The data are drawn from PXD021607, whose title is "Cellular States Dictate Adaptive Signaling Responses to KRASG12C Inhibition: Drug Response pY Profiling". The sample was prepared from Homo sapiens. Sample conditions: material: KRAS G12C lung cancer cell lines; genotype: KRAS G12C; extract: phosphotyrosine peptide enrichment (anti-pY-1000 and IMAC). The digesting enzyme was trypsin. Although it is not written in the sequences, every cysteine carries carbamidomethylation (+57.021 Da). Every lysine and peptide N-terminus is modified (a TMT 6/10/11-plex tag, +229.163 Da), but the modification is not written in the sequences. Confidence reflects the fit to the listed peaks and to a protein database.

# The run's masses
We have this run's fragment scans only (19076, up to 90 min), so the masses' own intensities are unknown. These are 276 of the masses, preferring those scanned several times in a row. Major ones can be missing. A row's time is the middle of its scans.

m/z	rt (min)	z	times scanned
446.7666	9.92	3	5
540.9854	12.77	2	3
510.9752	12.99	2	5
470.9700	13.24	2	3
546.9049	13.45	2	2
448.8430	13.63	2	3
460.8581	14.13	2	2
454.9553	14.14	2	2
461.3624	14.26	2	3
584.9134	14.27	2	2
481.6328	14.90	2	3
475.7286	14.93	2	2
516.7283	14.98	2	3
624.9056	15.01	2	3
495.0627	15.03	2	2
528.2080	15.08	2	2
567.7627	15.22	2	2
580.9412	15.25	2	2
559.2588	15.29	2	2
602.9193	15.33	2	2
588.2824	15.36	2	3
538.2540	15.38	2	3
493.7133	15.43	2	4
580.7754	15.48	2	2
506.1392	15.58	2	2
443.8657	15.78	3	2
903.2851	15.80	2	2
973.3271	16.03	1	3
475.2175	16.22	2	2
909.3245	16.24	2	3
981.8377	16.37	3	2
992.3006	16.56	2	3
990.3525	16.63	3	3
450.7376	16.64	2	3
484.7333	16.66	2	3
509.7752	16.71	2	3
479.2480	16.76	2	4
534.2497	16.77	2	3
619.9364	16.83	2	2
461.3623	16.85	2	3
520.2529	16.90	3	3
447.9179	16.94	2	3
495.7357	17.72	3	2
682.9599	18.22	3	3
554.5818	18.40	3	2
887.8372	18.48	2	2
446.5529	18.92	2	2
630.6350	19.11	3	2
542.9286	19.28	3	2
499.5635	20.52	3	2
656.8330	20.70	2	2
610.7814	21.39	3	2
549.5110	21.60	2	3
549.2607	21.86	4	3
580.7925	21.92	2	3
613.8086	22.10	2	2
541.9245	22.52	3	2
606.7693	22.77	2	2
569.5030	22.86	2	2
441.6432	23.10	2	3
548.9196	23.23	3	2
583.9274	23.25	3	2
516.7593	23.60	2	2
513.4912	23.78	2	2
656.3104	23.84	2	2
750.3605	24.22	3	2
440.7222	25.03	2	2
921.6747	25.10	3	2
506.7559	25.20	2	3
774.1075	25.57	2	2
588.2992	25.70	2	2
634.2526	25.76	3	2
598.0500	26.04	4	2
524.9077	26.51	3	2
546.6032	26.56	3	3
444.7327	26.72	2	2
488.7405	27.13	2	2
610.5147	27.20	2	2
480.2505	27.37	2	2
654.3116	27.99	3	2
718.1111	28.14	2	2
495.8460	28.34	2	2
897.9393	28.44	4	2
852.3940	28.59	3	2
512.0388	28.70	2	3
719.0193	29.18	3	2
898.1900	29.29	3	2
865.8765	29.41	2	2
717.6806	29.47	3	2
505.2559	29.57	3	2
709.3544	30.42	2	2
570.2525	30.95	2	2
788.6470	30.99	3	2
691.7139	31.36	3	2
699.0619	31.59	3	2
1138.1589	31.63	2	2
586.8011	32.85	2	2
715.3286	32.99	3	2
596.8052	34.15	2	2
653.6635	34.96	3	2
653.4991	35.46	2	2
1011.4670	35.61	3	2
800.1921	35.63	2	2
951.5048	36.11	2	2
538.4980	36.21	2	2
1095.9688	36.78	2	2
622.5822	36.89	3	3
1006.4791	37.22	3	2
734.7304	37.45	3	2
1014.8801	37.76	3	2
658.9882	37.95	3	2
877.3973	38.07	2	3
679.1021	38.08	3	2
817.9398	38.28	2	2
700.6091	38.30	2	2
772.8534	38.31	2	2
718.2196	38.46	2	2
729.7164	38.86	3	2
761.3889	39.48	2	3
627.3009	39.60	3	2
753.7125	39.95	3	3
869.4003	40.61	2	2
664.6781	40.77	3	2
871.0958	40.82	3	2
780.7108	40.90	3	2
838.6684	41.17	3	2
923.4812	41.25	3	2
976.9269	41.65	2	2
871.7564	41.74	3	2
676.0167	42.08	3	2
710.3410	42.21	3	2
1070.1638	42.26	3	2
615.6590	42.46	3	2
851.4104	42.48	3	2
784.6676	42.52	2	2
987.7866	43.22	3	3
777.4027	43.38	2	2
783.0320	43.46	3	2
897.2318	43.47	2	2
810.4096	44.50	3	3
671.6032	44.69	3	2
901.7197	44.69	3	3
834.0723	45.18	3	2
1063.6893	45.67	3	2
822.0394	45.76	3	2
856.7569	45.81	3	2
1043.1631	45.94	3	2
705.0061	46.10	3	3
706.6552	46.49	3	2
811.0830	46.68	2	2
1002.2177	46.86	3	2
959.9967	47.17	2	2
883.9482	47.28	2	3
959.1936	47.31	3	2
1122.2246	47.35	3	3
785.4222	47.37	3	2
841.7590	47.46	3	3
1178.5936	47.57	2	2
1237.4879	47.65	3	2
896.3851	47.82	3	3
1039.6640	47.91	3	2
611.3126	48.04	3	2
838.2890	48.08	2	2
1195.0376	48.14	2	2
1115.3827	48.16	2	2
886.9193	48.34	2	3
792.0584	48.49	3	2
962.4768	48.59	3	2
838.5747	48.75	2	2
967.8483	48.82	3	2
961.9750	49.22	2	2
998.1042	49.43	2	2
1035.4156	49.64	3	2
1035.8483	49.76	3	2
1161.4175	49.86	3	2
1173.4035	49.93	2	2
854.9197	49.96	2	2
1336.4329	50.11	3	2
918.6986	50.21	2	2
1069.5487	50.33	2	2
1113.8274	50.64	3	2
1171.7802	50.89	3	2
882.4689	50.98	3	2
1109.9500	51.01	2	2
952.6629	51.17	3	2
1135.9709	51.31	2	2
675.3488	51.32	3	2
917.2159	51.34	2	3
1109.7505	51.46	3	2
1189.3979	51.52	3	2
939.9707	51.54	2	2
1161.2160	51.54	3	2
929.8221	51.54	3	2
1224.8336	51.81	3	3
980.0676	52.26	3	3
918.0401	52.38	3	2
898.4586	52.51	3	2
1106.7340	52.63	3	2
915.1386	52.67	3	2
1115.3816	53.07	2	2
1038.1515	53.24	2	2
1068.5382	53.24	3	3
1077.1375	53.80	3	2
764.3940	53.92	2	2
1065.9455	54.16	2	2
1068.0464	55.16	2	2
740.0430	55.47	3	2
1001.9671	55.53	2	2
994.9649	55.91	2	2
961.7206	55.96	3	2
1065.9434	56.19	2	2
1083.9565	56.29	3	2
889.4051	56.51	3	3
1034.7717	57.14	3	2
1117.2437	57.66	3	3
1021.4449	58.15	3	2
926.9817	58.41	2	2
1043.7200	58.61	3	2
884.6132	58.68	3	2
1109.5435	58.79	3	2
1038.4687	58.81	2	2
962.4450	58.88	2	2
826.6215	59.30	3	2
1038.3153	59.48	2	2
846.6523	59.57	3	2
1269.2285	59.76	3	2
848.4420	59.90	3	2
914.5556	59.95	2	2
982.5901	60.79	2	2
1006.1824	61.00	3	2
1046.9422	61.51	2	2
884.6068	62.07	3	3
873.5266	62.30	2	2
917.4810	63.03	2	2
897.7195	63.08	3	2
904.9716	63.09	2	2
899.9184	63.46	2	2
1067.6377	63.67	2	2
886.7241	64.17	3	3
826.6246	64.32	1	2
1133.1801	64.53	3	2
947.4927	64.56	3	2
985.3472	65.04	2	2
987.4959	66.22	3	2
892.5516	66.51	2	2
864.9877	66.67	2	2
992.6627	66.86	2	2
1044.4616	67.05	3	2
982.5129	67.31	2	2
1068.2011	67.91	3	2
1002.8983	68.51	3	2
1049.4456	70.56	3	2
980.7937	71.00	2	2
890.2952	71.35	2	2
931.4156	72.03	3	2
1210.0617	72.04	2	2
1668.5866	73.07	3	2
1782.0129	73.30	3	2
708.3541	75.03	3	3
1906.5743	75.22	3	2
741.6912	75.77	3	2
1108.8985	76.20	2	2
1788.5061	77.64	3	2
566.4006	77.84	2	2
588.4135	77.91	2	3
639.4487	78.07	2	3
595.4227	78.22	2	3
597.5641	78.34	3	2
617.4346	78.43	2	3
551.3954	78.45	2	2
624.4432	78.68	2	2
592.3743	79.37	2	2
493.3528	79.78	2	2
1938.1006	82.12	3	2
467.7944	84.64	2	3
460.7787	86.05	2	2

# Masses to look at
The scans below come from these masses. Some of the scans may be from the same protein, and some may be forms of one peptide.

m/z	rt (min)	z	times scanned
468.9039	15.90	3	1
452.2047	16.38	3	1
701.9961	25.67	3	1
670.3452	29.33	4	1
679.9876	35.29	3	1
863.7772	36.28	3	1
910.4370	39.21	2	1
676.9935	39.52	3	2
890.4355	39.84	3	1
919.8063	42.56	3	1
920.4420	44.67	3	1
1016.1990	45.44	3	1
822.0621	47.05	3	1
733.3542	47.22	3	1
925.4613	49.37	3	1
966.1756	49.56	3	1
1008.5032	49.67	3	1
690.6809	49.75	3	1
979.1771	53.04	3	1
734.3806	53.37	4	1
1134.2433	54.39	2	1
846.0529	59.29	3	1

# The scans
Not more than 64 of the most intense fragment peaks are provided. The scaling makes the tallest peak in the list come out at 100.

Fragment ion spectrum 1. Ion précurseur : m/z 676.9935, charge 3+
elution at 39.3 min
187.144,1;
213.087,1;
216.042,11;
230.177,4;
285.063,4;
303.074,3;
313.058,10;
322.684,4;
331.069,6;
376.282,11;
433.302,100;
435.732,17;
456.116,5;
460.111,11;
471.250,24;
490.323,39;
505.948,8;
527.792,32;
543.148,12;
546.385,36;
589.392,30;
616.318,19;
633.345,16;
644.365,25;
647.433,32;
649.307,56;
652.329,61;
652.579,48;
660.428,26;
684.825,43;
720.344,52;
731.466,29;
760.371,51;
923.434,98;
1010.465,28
Shortlist:
* SPSDSGYSY(+79.97)ETIGK (confident)
Protein: Microtubule-associated protein 1B (MAP1B, P46821)
Assigned peaks:
216.042,imm(Y(ph))
376.282,y1
433.302,y2
460.111,int. SY(+79.97)E
546.385,y3
616.318,b4
647.433,y4
760.371,b6
923.434,b7
1010.465,b8

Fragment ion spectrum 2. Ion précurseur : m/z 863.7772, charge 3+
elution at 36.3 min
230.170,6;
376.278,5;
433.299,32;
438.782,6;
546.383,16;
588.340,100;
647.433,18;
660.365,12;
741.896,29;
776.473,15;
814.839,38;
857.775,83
Shortlist:
* TTKSPSDSGYSY(+79.97)ETIGK picked at isotope +1 (tentative)
* TTKSPSDSGY(+79.97)SYETIGK picked at isotope +1 (doubtful)
* TTKSPSDSGYS(+79.97)YETIGK picked at isotope +1 (doubtful)
Protein: Microtubule-associated protein 1B (MAP1B, P46821)
Assigned peaks for the first candidate:
230.170,whole tag
376.278,y1
433.299,y2
438.782,b4++
546.383,y3
588.340,b7++
647.433,y4
660.365,b9++
741.896,b10++
776.473,y5
857.775,precursor-NH3+++

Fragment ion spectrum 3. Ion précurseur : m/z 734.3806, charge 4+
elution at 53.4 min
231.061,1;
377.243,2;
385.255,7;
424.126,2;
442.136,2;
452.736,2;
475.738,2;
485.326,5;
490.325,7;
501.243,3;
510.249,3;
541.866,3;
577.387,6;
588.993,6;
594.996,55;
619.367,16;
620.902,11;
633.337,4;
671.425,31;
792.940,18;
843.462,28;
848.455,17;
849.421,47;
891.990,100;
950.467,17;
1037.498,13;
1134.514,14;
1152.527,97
Shortlist:
* FLEDDTSDPTY(+79.97)TSALGGKIPIR (fairly confident)
Protein: Ephrin type-B receptor 2 (EPHB2, P29323)
Assigned peaks:
231.061,int. DD
377.243,b1
385.255,y3
424.126,int. PTY(+79.97)-H2O
442.136,int. PTY(+79.97)
485.326,y7++
490.325,b2
541.866,y8++
577.387,y9++
594.996,y14+++
619.367,b3
620.902,y10++
633.337,y15+++
671.425,y11++
792.940,y12++
843.462,y13++
849.421,b5
891.990,y14++
950.467,b6
1037.498,b7
1134.514,b8-H2O
1152.527,b8

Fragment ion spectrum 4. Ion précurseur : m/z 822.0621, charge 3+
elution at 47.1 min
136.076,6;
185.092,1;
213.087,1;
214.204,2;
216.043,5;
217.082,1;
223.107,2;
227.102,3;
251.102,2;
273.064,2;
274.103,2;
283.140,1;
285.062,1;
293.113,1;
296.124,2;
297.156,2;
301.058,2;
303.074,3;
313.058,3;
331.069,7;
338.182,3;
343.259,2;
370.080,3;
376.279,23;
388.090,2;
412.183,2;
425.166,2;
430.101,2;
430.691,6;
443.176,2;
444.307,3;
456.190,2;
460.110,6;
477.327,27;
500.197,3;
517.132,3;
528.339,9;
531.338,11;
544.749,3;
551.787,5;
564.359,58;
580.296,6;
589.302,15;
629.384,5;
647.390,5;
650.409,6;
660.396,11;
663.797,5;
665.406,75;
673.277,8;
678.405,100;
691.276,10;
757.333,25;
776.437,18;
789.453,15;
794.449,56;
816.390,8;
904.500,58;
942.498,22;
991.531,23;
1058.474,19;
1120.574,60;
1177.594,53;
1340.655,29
Shortlist:
* ITSFPESEGYSY(+79.97)ETSTK (leaning)
* ITSFPESEGYS(+79.97)YETSTK (doubtful)
* ITSFPESEGY(+79.97)SYETSTK (doubtful)
Protein: Microtubule-associated protein 1B (MAP1B, P46821)
Assigned peaks for the first candidate:
136.076,imm(Y)
216.043,imm(Y(ph))
217.082,int. ES
223.107,int. YS-CO
227.102,int. PE
251.102,int. YS
274.103,int. SEG
303.074,int. SY(+79.97)-CO
313.058,int. SY(+79.97)-H2O
331.069,int. SY(+79.97)
343.259,b1
376.279,y1
443.176,int. PESE
444.307,b2
460.110,int. SY(+79.97)E
477.327,y2
500.197,int. PESEG
531.338,b3
564.359,y3
647.390,y4-H2O
650.409,a4
660.396,b4-H2O
663.797,y9-H2O++
665.406,y4
678.405,b4
776.437,y5-H2O
794.449,y5
816.390,precursor-NH3+++
904.500,b6
991.531,b7
1120.574,b8
1177.594,b9
1340.655,b10

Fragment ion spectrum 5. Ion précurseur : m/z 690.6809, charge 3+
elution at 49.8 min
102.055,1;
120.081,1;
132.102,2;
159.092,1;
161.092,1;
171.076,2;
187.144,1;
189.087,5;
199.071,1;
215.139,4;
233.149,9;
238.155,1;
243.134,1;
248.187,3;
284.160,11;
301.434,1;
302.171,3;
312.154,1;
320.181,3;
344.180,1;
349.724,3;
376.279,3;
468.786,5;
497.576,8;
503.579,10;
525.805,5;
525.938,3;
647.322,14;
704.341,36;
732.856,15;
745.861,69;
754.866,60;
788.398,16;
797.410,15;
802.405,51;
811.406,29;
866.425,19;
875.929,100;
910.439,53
Shortlist:
* SFKDNY(+79.97)NTLESTL (confident)
Protein: Protein C1orf43 (C1orf43, Q9BWL3)
Assigned peaks:
102.055,imm(E)
120.081,imm(F)
132.102,y1
161.092,int. ST-CO
171.076,int. ST-H2O
189.087,int. ST
215.139,y2-H2O
233.149,y2
243.134,int. LE
302.171,y3-H2O
320.181,y3
468.786,b4++
525.805,b5++
647.322,b6++
704.341,b7++
745.861,b8-H2O++
754.866,b8++
802.405,b9-H2O++
811.406,b9++
875.929,b10++
910.439,b11-H2O++

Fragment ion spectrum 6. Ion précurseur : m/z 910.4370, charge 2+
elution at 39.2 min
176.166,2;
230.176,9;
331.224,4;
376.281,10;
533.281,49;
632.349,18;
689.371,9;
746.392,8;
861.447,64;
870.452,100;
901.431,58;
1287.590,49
Shortlist:
* TSDVGGYYY(+79.97)EK (tentative)
* TSDVGGYY(+79.97)YEK (doubtful)
* TSDVGGY(+79.97)YYEK (doubtful)
Protein: Microtubule-associated protein 1B (MAP1B, P46821)
Assigned peaks for the first candidate:
331.224,b1
376.281,y1
533.281,b3
632.349,b4
689.371,b5
746.392,b6
861.447,precursor-H3PO4++
901.431,precursor-H2O++
1287.590,y8

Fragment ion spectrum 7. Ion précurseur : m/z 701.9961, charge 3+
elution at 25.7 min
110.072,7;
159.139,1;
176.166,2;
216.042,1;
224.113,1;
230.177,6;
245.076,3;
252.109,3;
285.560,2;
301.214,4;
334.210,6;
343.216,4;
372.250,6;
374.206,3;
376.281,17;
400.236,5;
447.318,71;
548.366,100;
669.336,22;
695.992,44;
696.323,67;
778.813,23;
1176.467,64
Shortlist:
* AASY(+79.97)TEEDENHTAK (fairly confident)
Protein: Desmoglein-2 (DSG2, Q14126)
Assigned peaks:
110.072,imm(H)
216.042,imm(Y(ph))
252.109,int. NH
301.214,b1
334.210,y4-H2O++
343.216,y4++
372.250,b2
376.281,y1
400.236,y5++
447.318,y2
548.366,y3
669.336,precursor-H3PO4+++
695.992,precursor-H2O+++
696.323,precursor-NH3+++
778.813,b11++
1176.467,b8

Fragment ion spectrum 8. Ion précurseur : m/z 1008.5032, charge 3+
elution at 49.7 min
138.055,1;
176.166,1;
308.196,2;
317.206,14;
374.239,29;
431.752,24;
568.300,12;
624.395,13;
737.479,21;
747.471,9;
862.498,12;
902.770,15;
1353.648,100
Shortlist:
* SPPLIGSESAY(+79.97)ESFLSADDKASGR picked at isotope +1 (tentative)
* SPPLIGS(+79.97)ESAYESFLSADDKASGR picked at isotope +1 (doubtful)
* SPPLIGSES(+79.97)AYESFLSADDKASGR picked at isotope +1 (doubtful)
* SPPLIGSESAYES(+79.97)FLSADDKASGR picked at isotope +1 (doubtful)
Protein: Microtubule-associated protein 1B (MAP1B, P46821)
Assigned peaks for the first candidate:
308.196,int. PPL
317.206,b1
374.239,y5++
431.752,y6++
568.300,y9++
624.395,b4
737.479,b5
747.471,y5
862.498,y6
902.770,y23+++
1353.648,y23++

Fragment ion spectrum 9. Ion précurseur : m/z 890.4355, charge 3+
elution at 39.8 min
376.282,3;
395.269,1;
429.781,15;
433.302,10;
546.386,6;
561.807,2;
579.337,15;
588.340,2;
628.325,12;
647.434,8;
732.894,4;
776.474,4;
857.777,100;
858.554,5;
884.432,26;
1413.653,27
Shortlist:
* TTKS(+79.97)PSDSGYSY(+79.97)ETIGK picked at isotope +1 (tentative)
* TTKS(+79.97)PSDSGY(+79.97)SYETIGK picked at isotope +1 (doubtful)
* T(+79.97)TKSPSDSGYSY(+79.97)ETIGK picked at isotope +1 (doubtful)
* TTKS(+79.97)PSDSGYS(+79.97)YETIGK picked at isotope +1 (doubtful)
Protein: Microtubule-associated protein 1B (MAP1B, P46821)
Assigned peaks for the first candidate:
376.282,y1
395.269,b3++
429.781,b4-H3PO4++
433.302,y2
546.386,y3
561.807,b6-H2O++
579.337,b7-H3PO4++
628.325,b7++
647.434,y4
732.894,b10-H3PO4++
776.474,y5
858.554,b4-H3PO4
884.432,precursor-NH3+++
1413.653,y10

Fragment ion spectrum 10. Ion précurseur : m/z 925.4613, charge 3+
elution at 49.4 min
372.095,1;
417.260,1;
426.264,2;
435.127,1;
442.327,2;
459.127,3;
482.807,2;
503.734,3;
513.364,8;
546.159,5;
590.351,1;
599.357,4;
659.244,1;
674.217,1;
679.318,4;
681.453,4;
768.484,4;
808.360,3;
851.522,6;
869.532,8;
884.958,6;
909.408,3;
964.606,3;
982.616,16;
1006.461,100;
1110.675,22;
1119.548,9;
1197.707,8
Shortlist:
* VLAPASTLQSSY(+79.97)QIPTENSMTAR (leaning)
* VLAPASTLQSS(+79.97)YQIPTENSMTAR (doubtful)
Protein: Desmoglein-2 (DSG2, Q14126)
Assigned peaks for the first candidate:
372.095,int. Y(+79.97)Q
442.327,b2
459.127,int. SY(+79.97)Q
503.734,y9++
513.364,b3
546.159,int. QSSY(+79.97)
679.318,y6
681.453,b5
768.484,b6
808.360,y7
851.522,b7-H2O
869.532,b7
909.408,y8
964.606,b8-H2O
982.616,b8
1006.461,y9
1110.675,b9
1119.548,y10
1197.707,b10

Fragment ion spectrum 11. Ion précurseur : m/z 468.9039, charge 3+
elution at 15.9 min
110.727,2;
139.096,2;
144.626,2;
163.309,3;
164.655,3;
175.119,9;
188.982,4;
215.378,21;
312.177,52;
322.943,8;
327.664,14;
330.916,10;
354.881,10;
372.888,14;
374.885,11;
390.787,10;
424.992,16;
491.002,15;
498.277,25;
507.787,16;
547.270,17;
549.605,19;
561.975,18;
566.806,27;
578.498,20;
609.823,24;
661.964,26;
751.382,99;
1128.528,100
Shortlist:
* SRT(+79.97)PVQDHR (tentative)
* S(+79.97)RTPVQDHR (doubtful)
Protein: Microtubule-associated protein 1B (MAP1B, P46821)
Assigned peaks for the first candidate:
175.119,y1
312.177,y2
327.664,b3++
498.277,b7-H3PO4++
547.270,b7++
566.806,b8-H3PO4++
751.382,b4

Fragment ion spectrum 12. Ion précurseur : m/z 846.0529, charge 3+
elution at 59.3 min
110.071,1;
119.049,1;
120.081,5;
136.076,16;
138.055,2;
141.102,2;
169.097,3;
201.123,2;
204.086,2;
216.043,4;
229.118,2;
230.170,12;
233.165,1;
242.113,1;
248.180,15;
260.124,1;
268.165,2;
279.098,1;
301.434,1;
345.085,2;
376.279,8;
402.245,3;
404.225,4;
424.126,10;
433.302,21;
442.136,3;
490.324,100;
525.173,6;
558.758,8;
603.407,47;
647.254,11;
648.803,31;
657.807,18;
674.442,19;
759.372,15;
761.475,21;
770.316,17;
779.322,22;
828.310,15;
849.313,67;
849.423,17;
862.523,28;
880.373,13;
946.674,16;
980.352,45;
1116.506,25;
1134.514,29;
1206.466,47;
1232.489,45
Shortlist:
* FLEDDT(+79.97)SDPTY(+79.97)TSALGGK picked at isotope +1 (tentative)
* FLEDDTS(+79.97)DPTY(+79.97)TSALGGK picked at isotope +1 (tentative)
* FLEDDT(+79.97)SDPT(+79.97)YTSALGGK picked at isotope +1 (doubtful)
* FLEDDTS(+79.97)DPT(+79.97)YTSALGGK picked at isotope +1 (doubtful)
Protein: Ephrin type-B receptor 2 (EPHB2, P29323)
Assigned peaks for the first candidate:
120.081,imm(F)
136.076,imm(Y)
216.043,imm(Y(ph))
230.170,whole tag
242.113,int. TSA-H2O
260.124,int. TSA
345.085,int. TY(+79.97)
376.279,y1
424.126,int. PTY(+79.97)-H2O
433.302,y2
442.136,int. PTY(+79.97)
490.324,b2
603.407,y4
674.442,y5
761.475,y6
849.423,b5
862.523,y7
1134.514,b8-H3PO4
1232.489,b8

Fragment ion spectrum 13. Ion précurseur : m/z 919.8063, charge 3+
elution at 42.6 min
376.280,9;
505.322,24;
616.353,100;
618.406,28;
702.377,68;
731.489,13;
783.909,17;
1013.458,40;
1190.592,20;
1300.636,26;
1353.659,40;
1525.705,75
Shortlist:
* TTKTPEDGDYSY(+79.97)EIIEK picked at isotope +1 (fairly confident)
Protein: Microtubule-associated protein 1B (MAP1B, P46821)
Assigned peaks:
376.280,y1
505.322,y2
616.353,b7++
618.406,y3
702.377,b9++
731.489,y4
783.909,b10++
1013.458,b13++
1190.592,y7
1353.659,y8
1525.705,y10

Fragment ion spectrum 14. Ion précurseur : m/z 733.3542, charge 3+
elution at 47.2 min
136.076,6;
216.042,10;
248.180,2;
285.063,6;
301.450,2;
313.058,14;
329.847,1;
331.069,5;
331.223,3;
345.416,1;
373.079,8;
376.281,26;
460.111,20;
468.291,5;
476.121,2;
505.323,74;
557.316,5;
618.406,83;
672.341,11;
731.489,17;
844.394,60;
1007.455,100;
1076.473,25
Shortlist:
* TPEDGDYSY(+79.97)EIIEK picked at isotope +1 (leaning)
* TPEDGDYS(+79.97)YEIIEK picked at isotope +1 (doubtful)
Protein: Microtubule-associated protein 1B (MAP1B, P46821)
Assigned peaks for the first candidate:
136.076,imm(Y)
216.042,imm(Y(ph))
313.058,int. SY(+79.97)-H2O
331.069,int. SY(+79.97)
331.223,b1
373.079,int. Y(+79.97)E
376.281,y1
460.111,int. SY(+79.97)E
505.323,y2
557.316,b3
618.406,y3
672.341,b4
731.489,y4
844.394,b6
1007.455,b7
1076.473,b8-H2O

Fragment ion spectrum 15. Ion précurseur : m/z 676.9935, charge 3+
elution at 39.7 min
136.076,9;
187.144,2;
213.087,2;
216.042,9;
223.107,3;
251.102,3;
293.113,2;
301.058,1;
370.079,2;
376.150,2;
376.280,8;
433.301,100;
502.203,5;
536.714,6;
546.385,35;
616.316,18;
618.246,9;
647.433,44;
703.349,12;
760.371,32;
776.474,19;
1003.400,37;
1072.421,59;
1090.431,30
The same precursor as scan 1 and at about the same time. A modification may sit on another residue here, which would move the fragments between the two sites. Shared peaks include scan 1's b4, b6, y1, y2, y3 and y4.
Shortlist:
* SPSDSGY(+79.97)SYETIGK (confident)
Protein: Microtubule-associated protein 1B (MAP1B, P46821)
Assigned peaks:
136.076,imm(Y)
216.042,imm(Y(ph))
223.107,int. SY-CO
251.102,int. SY
293.113,int. YE
301.058,int. GY(+79.97)
376.280,y1
433.301,y2
546.385,y3
616.316,b4
647.433,y4
703.349,b5
760.371,b6
776.474,y5
1003.400,b7
1072.421,b8-H2O
1090.431,b8

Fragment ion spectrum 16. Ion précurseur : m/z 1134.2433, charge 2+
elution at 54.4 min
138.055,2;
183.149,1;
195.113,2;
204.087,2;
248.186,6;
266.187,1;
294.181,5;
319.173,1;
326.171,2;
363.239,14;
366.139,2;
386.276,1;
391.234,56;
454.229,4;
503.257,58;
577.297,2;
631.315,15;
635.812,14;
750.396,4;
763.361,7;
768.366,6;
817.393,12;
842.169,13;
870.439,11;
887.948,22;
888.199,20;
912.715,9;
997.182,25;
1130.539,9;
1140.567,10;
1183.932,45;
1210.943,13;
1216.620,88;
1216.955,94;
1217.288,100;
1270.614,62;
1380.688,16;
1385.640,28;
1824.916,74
Shortlist:
* IPLVPSKVSVIKGSR (tentative)
Protein: DNA-binding protein RFX5 (RFX5, P48382), if the peptide is right
Assigned peaks:
319.173,y3

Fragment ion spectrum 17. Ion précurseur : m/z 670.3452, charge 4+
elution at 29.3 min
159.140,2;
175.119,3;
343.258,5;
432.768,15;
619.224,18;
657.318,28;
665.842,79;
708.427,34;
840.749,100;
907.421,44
Shortlist:
* IHIDRGPEEKPAQESNY(+79.97)R picked at isotope +1 (fairly confident)
Protein: Sodium-dependent phosphate transporter 2 (SLC20A2, Q08357)
Assigned peaks:
175.119,y1
343.258,b1
432.768,b5++
619.224,y4
657.318,y14+++
665.842,precursor-NH3++++
708.427,b4
907.421,y13++

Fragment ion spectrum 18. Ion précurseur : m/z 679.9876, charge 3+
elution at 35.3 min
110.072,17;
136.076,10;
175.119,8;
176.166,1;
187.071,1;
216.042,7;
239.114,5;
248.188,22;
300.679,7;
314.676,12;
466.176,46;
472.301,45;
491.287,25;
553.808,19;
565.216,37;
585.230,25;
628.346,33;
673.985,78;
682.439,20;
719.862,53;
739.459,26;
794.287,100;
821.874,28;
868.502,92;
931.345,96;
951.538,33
Shortlist:
* LEPLGETHHNDFY(+79.97)R picked at isotope +1 (confident)
Protein: ADP-ribosylation factor-like protein 13B (ARL13B, Q3SXY8)
Assigned peaks:
110.072,imm(H)
136.076,imm(Y)
175.119,y1
187.071,int. GE
216.042,imm(Y(ph))
239.114,int. TH
466.176,y6++
472.301,b2
553.808,b8++
565.216,y3
585.230,y8++
673.985,precursor-NH3+++
682.439,b4
739.459,b5
794.287,y5
868.502,b6
931.345,y6
951.538,b7-H2O

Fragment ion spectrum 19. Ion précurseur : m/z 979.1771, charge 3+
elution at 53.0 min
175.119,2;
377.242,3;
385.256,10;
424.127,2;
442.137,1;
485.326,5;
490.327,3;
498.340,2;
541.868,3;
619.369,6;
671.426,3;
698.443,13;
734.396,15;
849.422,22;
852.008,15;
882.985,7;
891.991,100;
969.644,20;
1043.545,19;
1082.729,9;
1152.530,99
Shortlist:
* FLEDDTSDPTY(+79.97)TSALGGKIPIR picked at isotope +1 (fairly confident)
Protein: Ephrin type-B receptor 2 (EPHB2, P29323)
Assigned peaks:
175.119,y1
377.242,b1
385.256,y3
424.127,int. PTY(+79.97)-H2O
442.137,int. PTY(+79.97)
485.326,y7++
490.327,b2
498.340,y4
541.868,y8++
619.369,b3
671.426,y11++
734.396,b4
849.422,b5
882.985,y14-H2O++
891.991,y14++
969.644,y7
1043.545,y17++
1082.729,y8
1152.530,b8

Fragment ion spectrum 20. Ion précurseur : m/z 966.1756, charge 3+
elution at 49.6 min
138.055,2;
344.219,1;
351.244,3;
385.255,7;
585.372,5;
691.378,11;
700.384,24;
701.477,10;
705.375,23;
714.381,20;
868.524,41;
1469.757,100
Shortlist:
* NKPY(+79.97)ISWPSSGGSEPSVTVPLR (leaning)
* NKPYIS(+79.97)WPSSGGSEPSVTVPLR (doubtful)
Protein: Serine/threonine-protein kinase MRCK beta (CDC42BPB, Q9Y5S2)
Assigned peaks for the first candidate:
344.219,b1
351.244,b2++
385.255,y3
585.372,y5
701.477,b2
705.375,b7-H2O++
714.381,b7++
868.524,y8
1469.757,y15

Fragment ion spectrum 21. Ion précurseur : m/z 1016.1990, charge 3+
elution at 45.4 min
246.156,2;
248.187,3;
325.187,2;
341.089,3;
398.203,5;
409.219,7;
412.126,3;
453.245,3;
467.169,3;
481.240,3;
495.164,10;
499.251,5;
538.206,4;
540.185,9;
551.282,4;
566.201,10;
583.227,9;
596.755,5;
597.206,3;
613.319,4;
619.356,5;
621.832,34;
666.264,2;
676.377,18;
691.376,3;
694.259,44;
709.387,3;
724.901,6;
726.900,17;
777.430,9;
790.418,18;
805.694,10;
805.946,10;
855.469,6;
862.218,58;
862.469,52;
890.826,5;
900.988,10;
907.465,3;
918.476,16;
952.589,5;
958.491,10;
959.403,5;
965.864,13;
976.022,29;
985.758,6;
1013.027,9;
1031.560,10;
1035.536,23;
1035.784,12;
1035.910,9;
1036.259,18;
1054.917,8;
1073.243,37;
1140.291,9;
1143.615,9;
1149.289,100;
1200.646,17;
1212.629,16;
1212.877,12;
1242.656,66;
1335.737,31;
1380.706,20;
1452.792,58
Shortlist: unidentified

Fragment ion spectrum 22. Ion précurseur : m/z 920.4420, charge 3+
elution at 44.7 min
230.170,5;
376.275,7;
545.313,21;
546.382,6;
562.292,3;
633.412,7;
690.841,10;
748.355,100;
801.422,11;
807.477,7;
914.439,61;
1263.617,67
Shortlist:
* ISDFGMSRQEDGGVY(+79.97)SSSGLK picked at isotope +1 (fairly confident)
Protein: Tyrosine-protein kinase Fer (FER, P16591)
Assigned peaks:
230.170,whole tag
376.275,y1
545.313,b3
546.382,y3
562.292,b8++
633.412,y4
690.841,b10++
748.355,b11++
807.477,y6
914.439,precursor-NH3+++
1263.617,y10

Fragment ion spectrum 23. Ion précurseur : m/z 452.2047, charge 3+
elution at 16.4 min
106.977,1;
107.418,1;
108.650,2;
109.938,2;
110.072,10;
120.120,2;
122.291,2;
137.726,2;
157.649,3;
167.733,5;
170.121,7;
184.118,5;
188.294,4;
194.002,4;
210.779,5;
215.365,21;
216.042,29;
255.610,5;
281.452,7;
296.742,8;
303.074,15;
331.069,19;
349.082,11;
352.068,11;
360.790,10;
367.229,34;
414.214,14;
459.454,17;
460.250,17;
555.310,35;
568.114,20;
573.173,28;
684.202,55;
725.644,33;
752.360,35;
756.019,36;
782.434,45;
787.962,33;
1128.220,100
Shortlist:
* HSTVQHSY(+79.97)S (fairly confident)
Protein: Desmoglein-2 (DSG2, Q14126)
Assigned peaks:
110.072,imm(H)
184.118,b1++
216.042,imm(Y(ph))
331.069,y2-H2O
349.082,y2
367.229,b1
460.250,b6++
555.310,b3
573.173,y4
684.202,y5-NH3
782.434,b5

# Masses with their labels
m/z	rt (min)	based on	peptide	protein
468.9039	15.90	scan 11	SRT(+79.97)PVQDHR (site uncertain)	MAP1B
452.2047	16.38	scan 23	HSTVQHSY(+79.97)S	DSG2
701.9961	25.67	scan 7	AASY(+79.97)TEEDENHTAK	DSG2
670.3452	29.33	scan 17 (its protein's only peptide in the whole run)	IHIDRGPEEKPAQESNY(+79.97)R picked at isotope +1	SLC20A2 (rests on one peptide)
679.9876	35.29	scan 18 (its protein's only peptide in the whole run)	LEPLGETHHNDFY(+79.97)R picked at isotope +1	ARL13B (rests on one peptide)
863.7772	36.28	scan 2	TTKSPSDSGYSY(+79.97)ETIGK picked at isotope +1 (site uncertain)	MAP1B
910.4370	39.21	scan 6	TSDVGGYYY(+79.97)EK (site uncertain)	MAP1B
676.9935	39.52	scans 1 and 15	SPSDSGY(+79.97)SYETIGK	MAP1B
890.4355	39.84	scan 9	TTKS(+79.97)PSDSGYSY(+79.97)ETIGK picked at isotope +1 (site uncertain)	MAP1B
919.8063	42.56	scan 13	TTKTPEDGDYSY(+79.97)EIIEK picked at isotope +1	MAP1B
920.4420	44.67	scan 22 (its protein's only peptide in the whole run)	ISDFGMSRQEDGGVY(+79.97)SSSGLK picked at isotope +1	FER (rests on one peptide)
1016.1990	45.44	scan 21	not assigned	-
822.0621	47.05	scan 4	ITSFPESEGYSY(+79.97)ETSTK (site uncertain)	MAP1B
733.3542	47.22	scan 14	TPEDGDYSY(+79.97)EIIEK picked at isotope +1 (site uncertain)	MAP1B
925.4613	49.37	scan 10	VLAPASTLQSSY(+79.97)QIPTENSMTAR (site uncertain)	DSG2
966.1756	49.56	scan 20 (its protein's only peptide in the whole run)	NKPY(+79.97)ISWPSSGGSEPSVTVPLR (site uncertain)	CDC42BPB (rests on one peptide)
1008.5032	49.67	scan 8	SPPLIGSESAY(+79.97)ESFLSADDKASGR picked at isotope +1 (site uncertain)	MAP1B
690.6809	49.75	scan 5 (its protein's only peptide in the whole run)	SFKDNY(+79.97)NTLESTL	C1orf43 (rests on one peptide)
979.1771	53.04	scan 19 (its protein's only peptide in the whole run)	FLEDDTSDPTY(+79.97)TSALGGKIPIR picked at isotope +1	EPHB2 (rests on one peptide)
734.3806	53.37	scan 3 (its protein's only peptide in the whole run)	FLEDDTSDPTY(+79.97)TSALGGKIPIR	EPHB2 (rests on one peptide)
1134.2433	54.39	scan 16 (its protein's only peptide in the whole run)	IPLVPSKVSVIKGSR (uncertain)	RFX5, if the peptide is right (rests on one peptide)
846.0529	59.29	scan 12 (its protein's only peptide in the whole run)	FLEDDT(+79.97)SDPTY(+79.97)TSALGGK picked at isotope +1 (site uncertain)	EPHB2 (rests on one peptide)

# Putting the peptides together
- Scans 1, 2, 4, 6, 8, 9, 11, 13, 14 and 15: 8 peptides of Microtubule-associated protein 1B (MAP1B, P46821). These scans cover residues 1400-1423, 1631-1639, 1898-1908, 1912-1945 and 2014-2030 of its 2468 residues.
- Scans 3, 12 and 19: 2 peptides of Ephrin type-B receptor 2 (EPHB2, P29323). These scans cover residues 770-791 of its 1055 residues.
- Scans 7, 10 and 23: 3 peptides of Desmoglein-2 (DSG2, Q14126). These scans cover residues 780-793, 1050-1072 and 1110-1118 of its 1118 residues.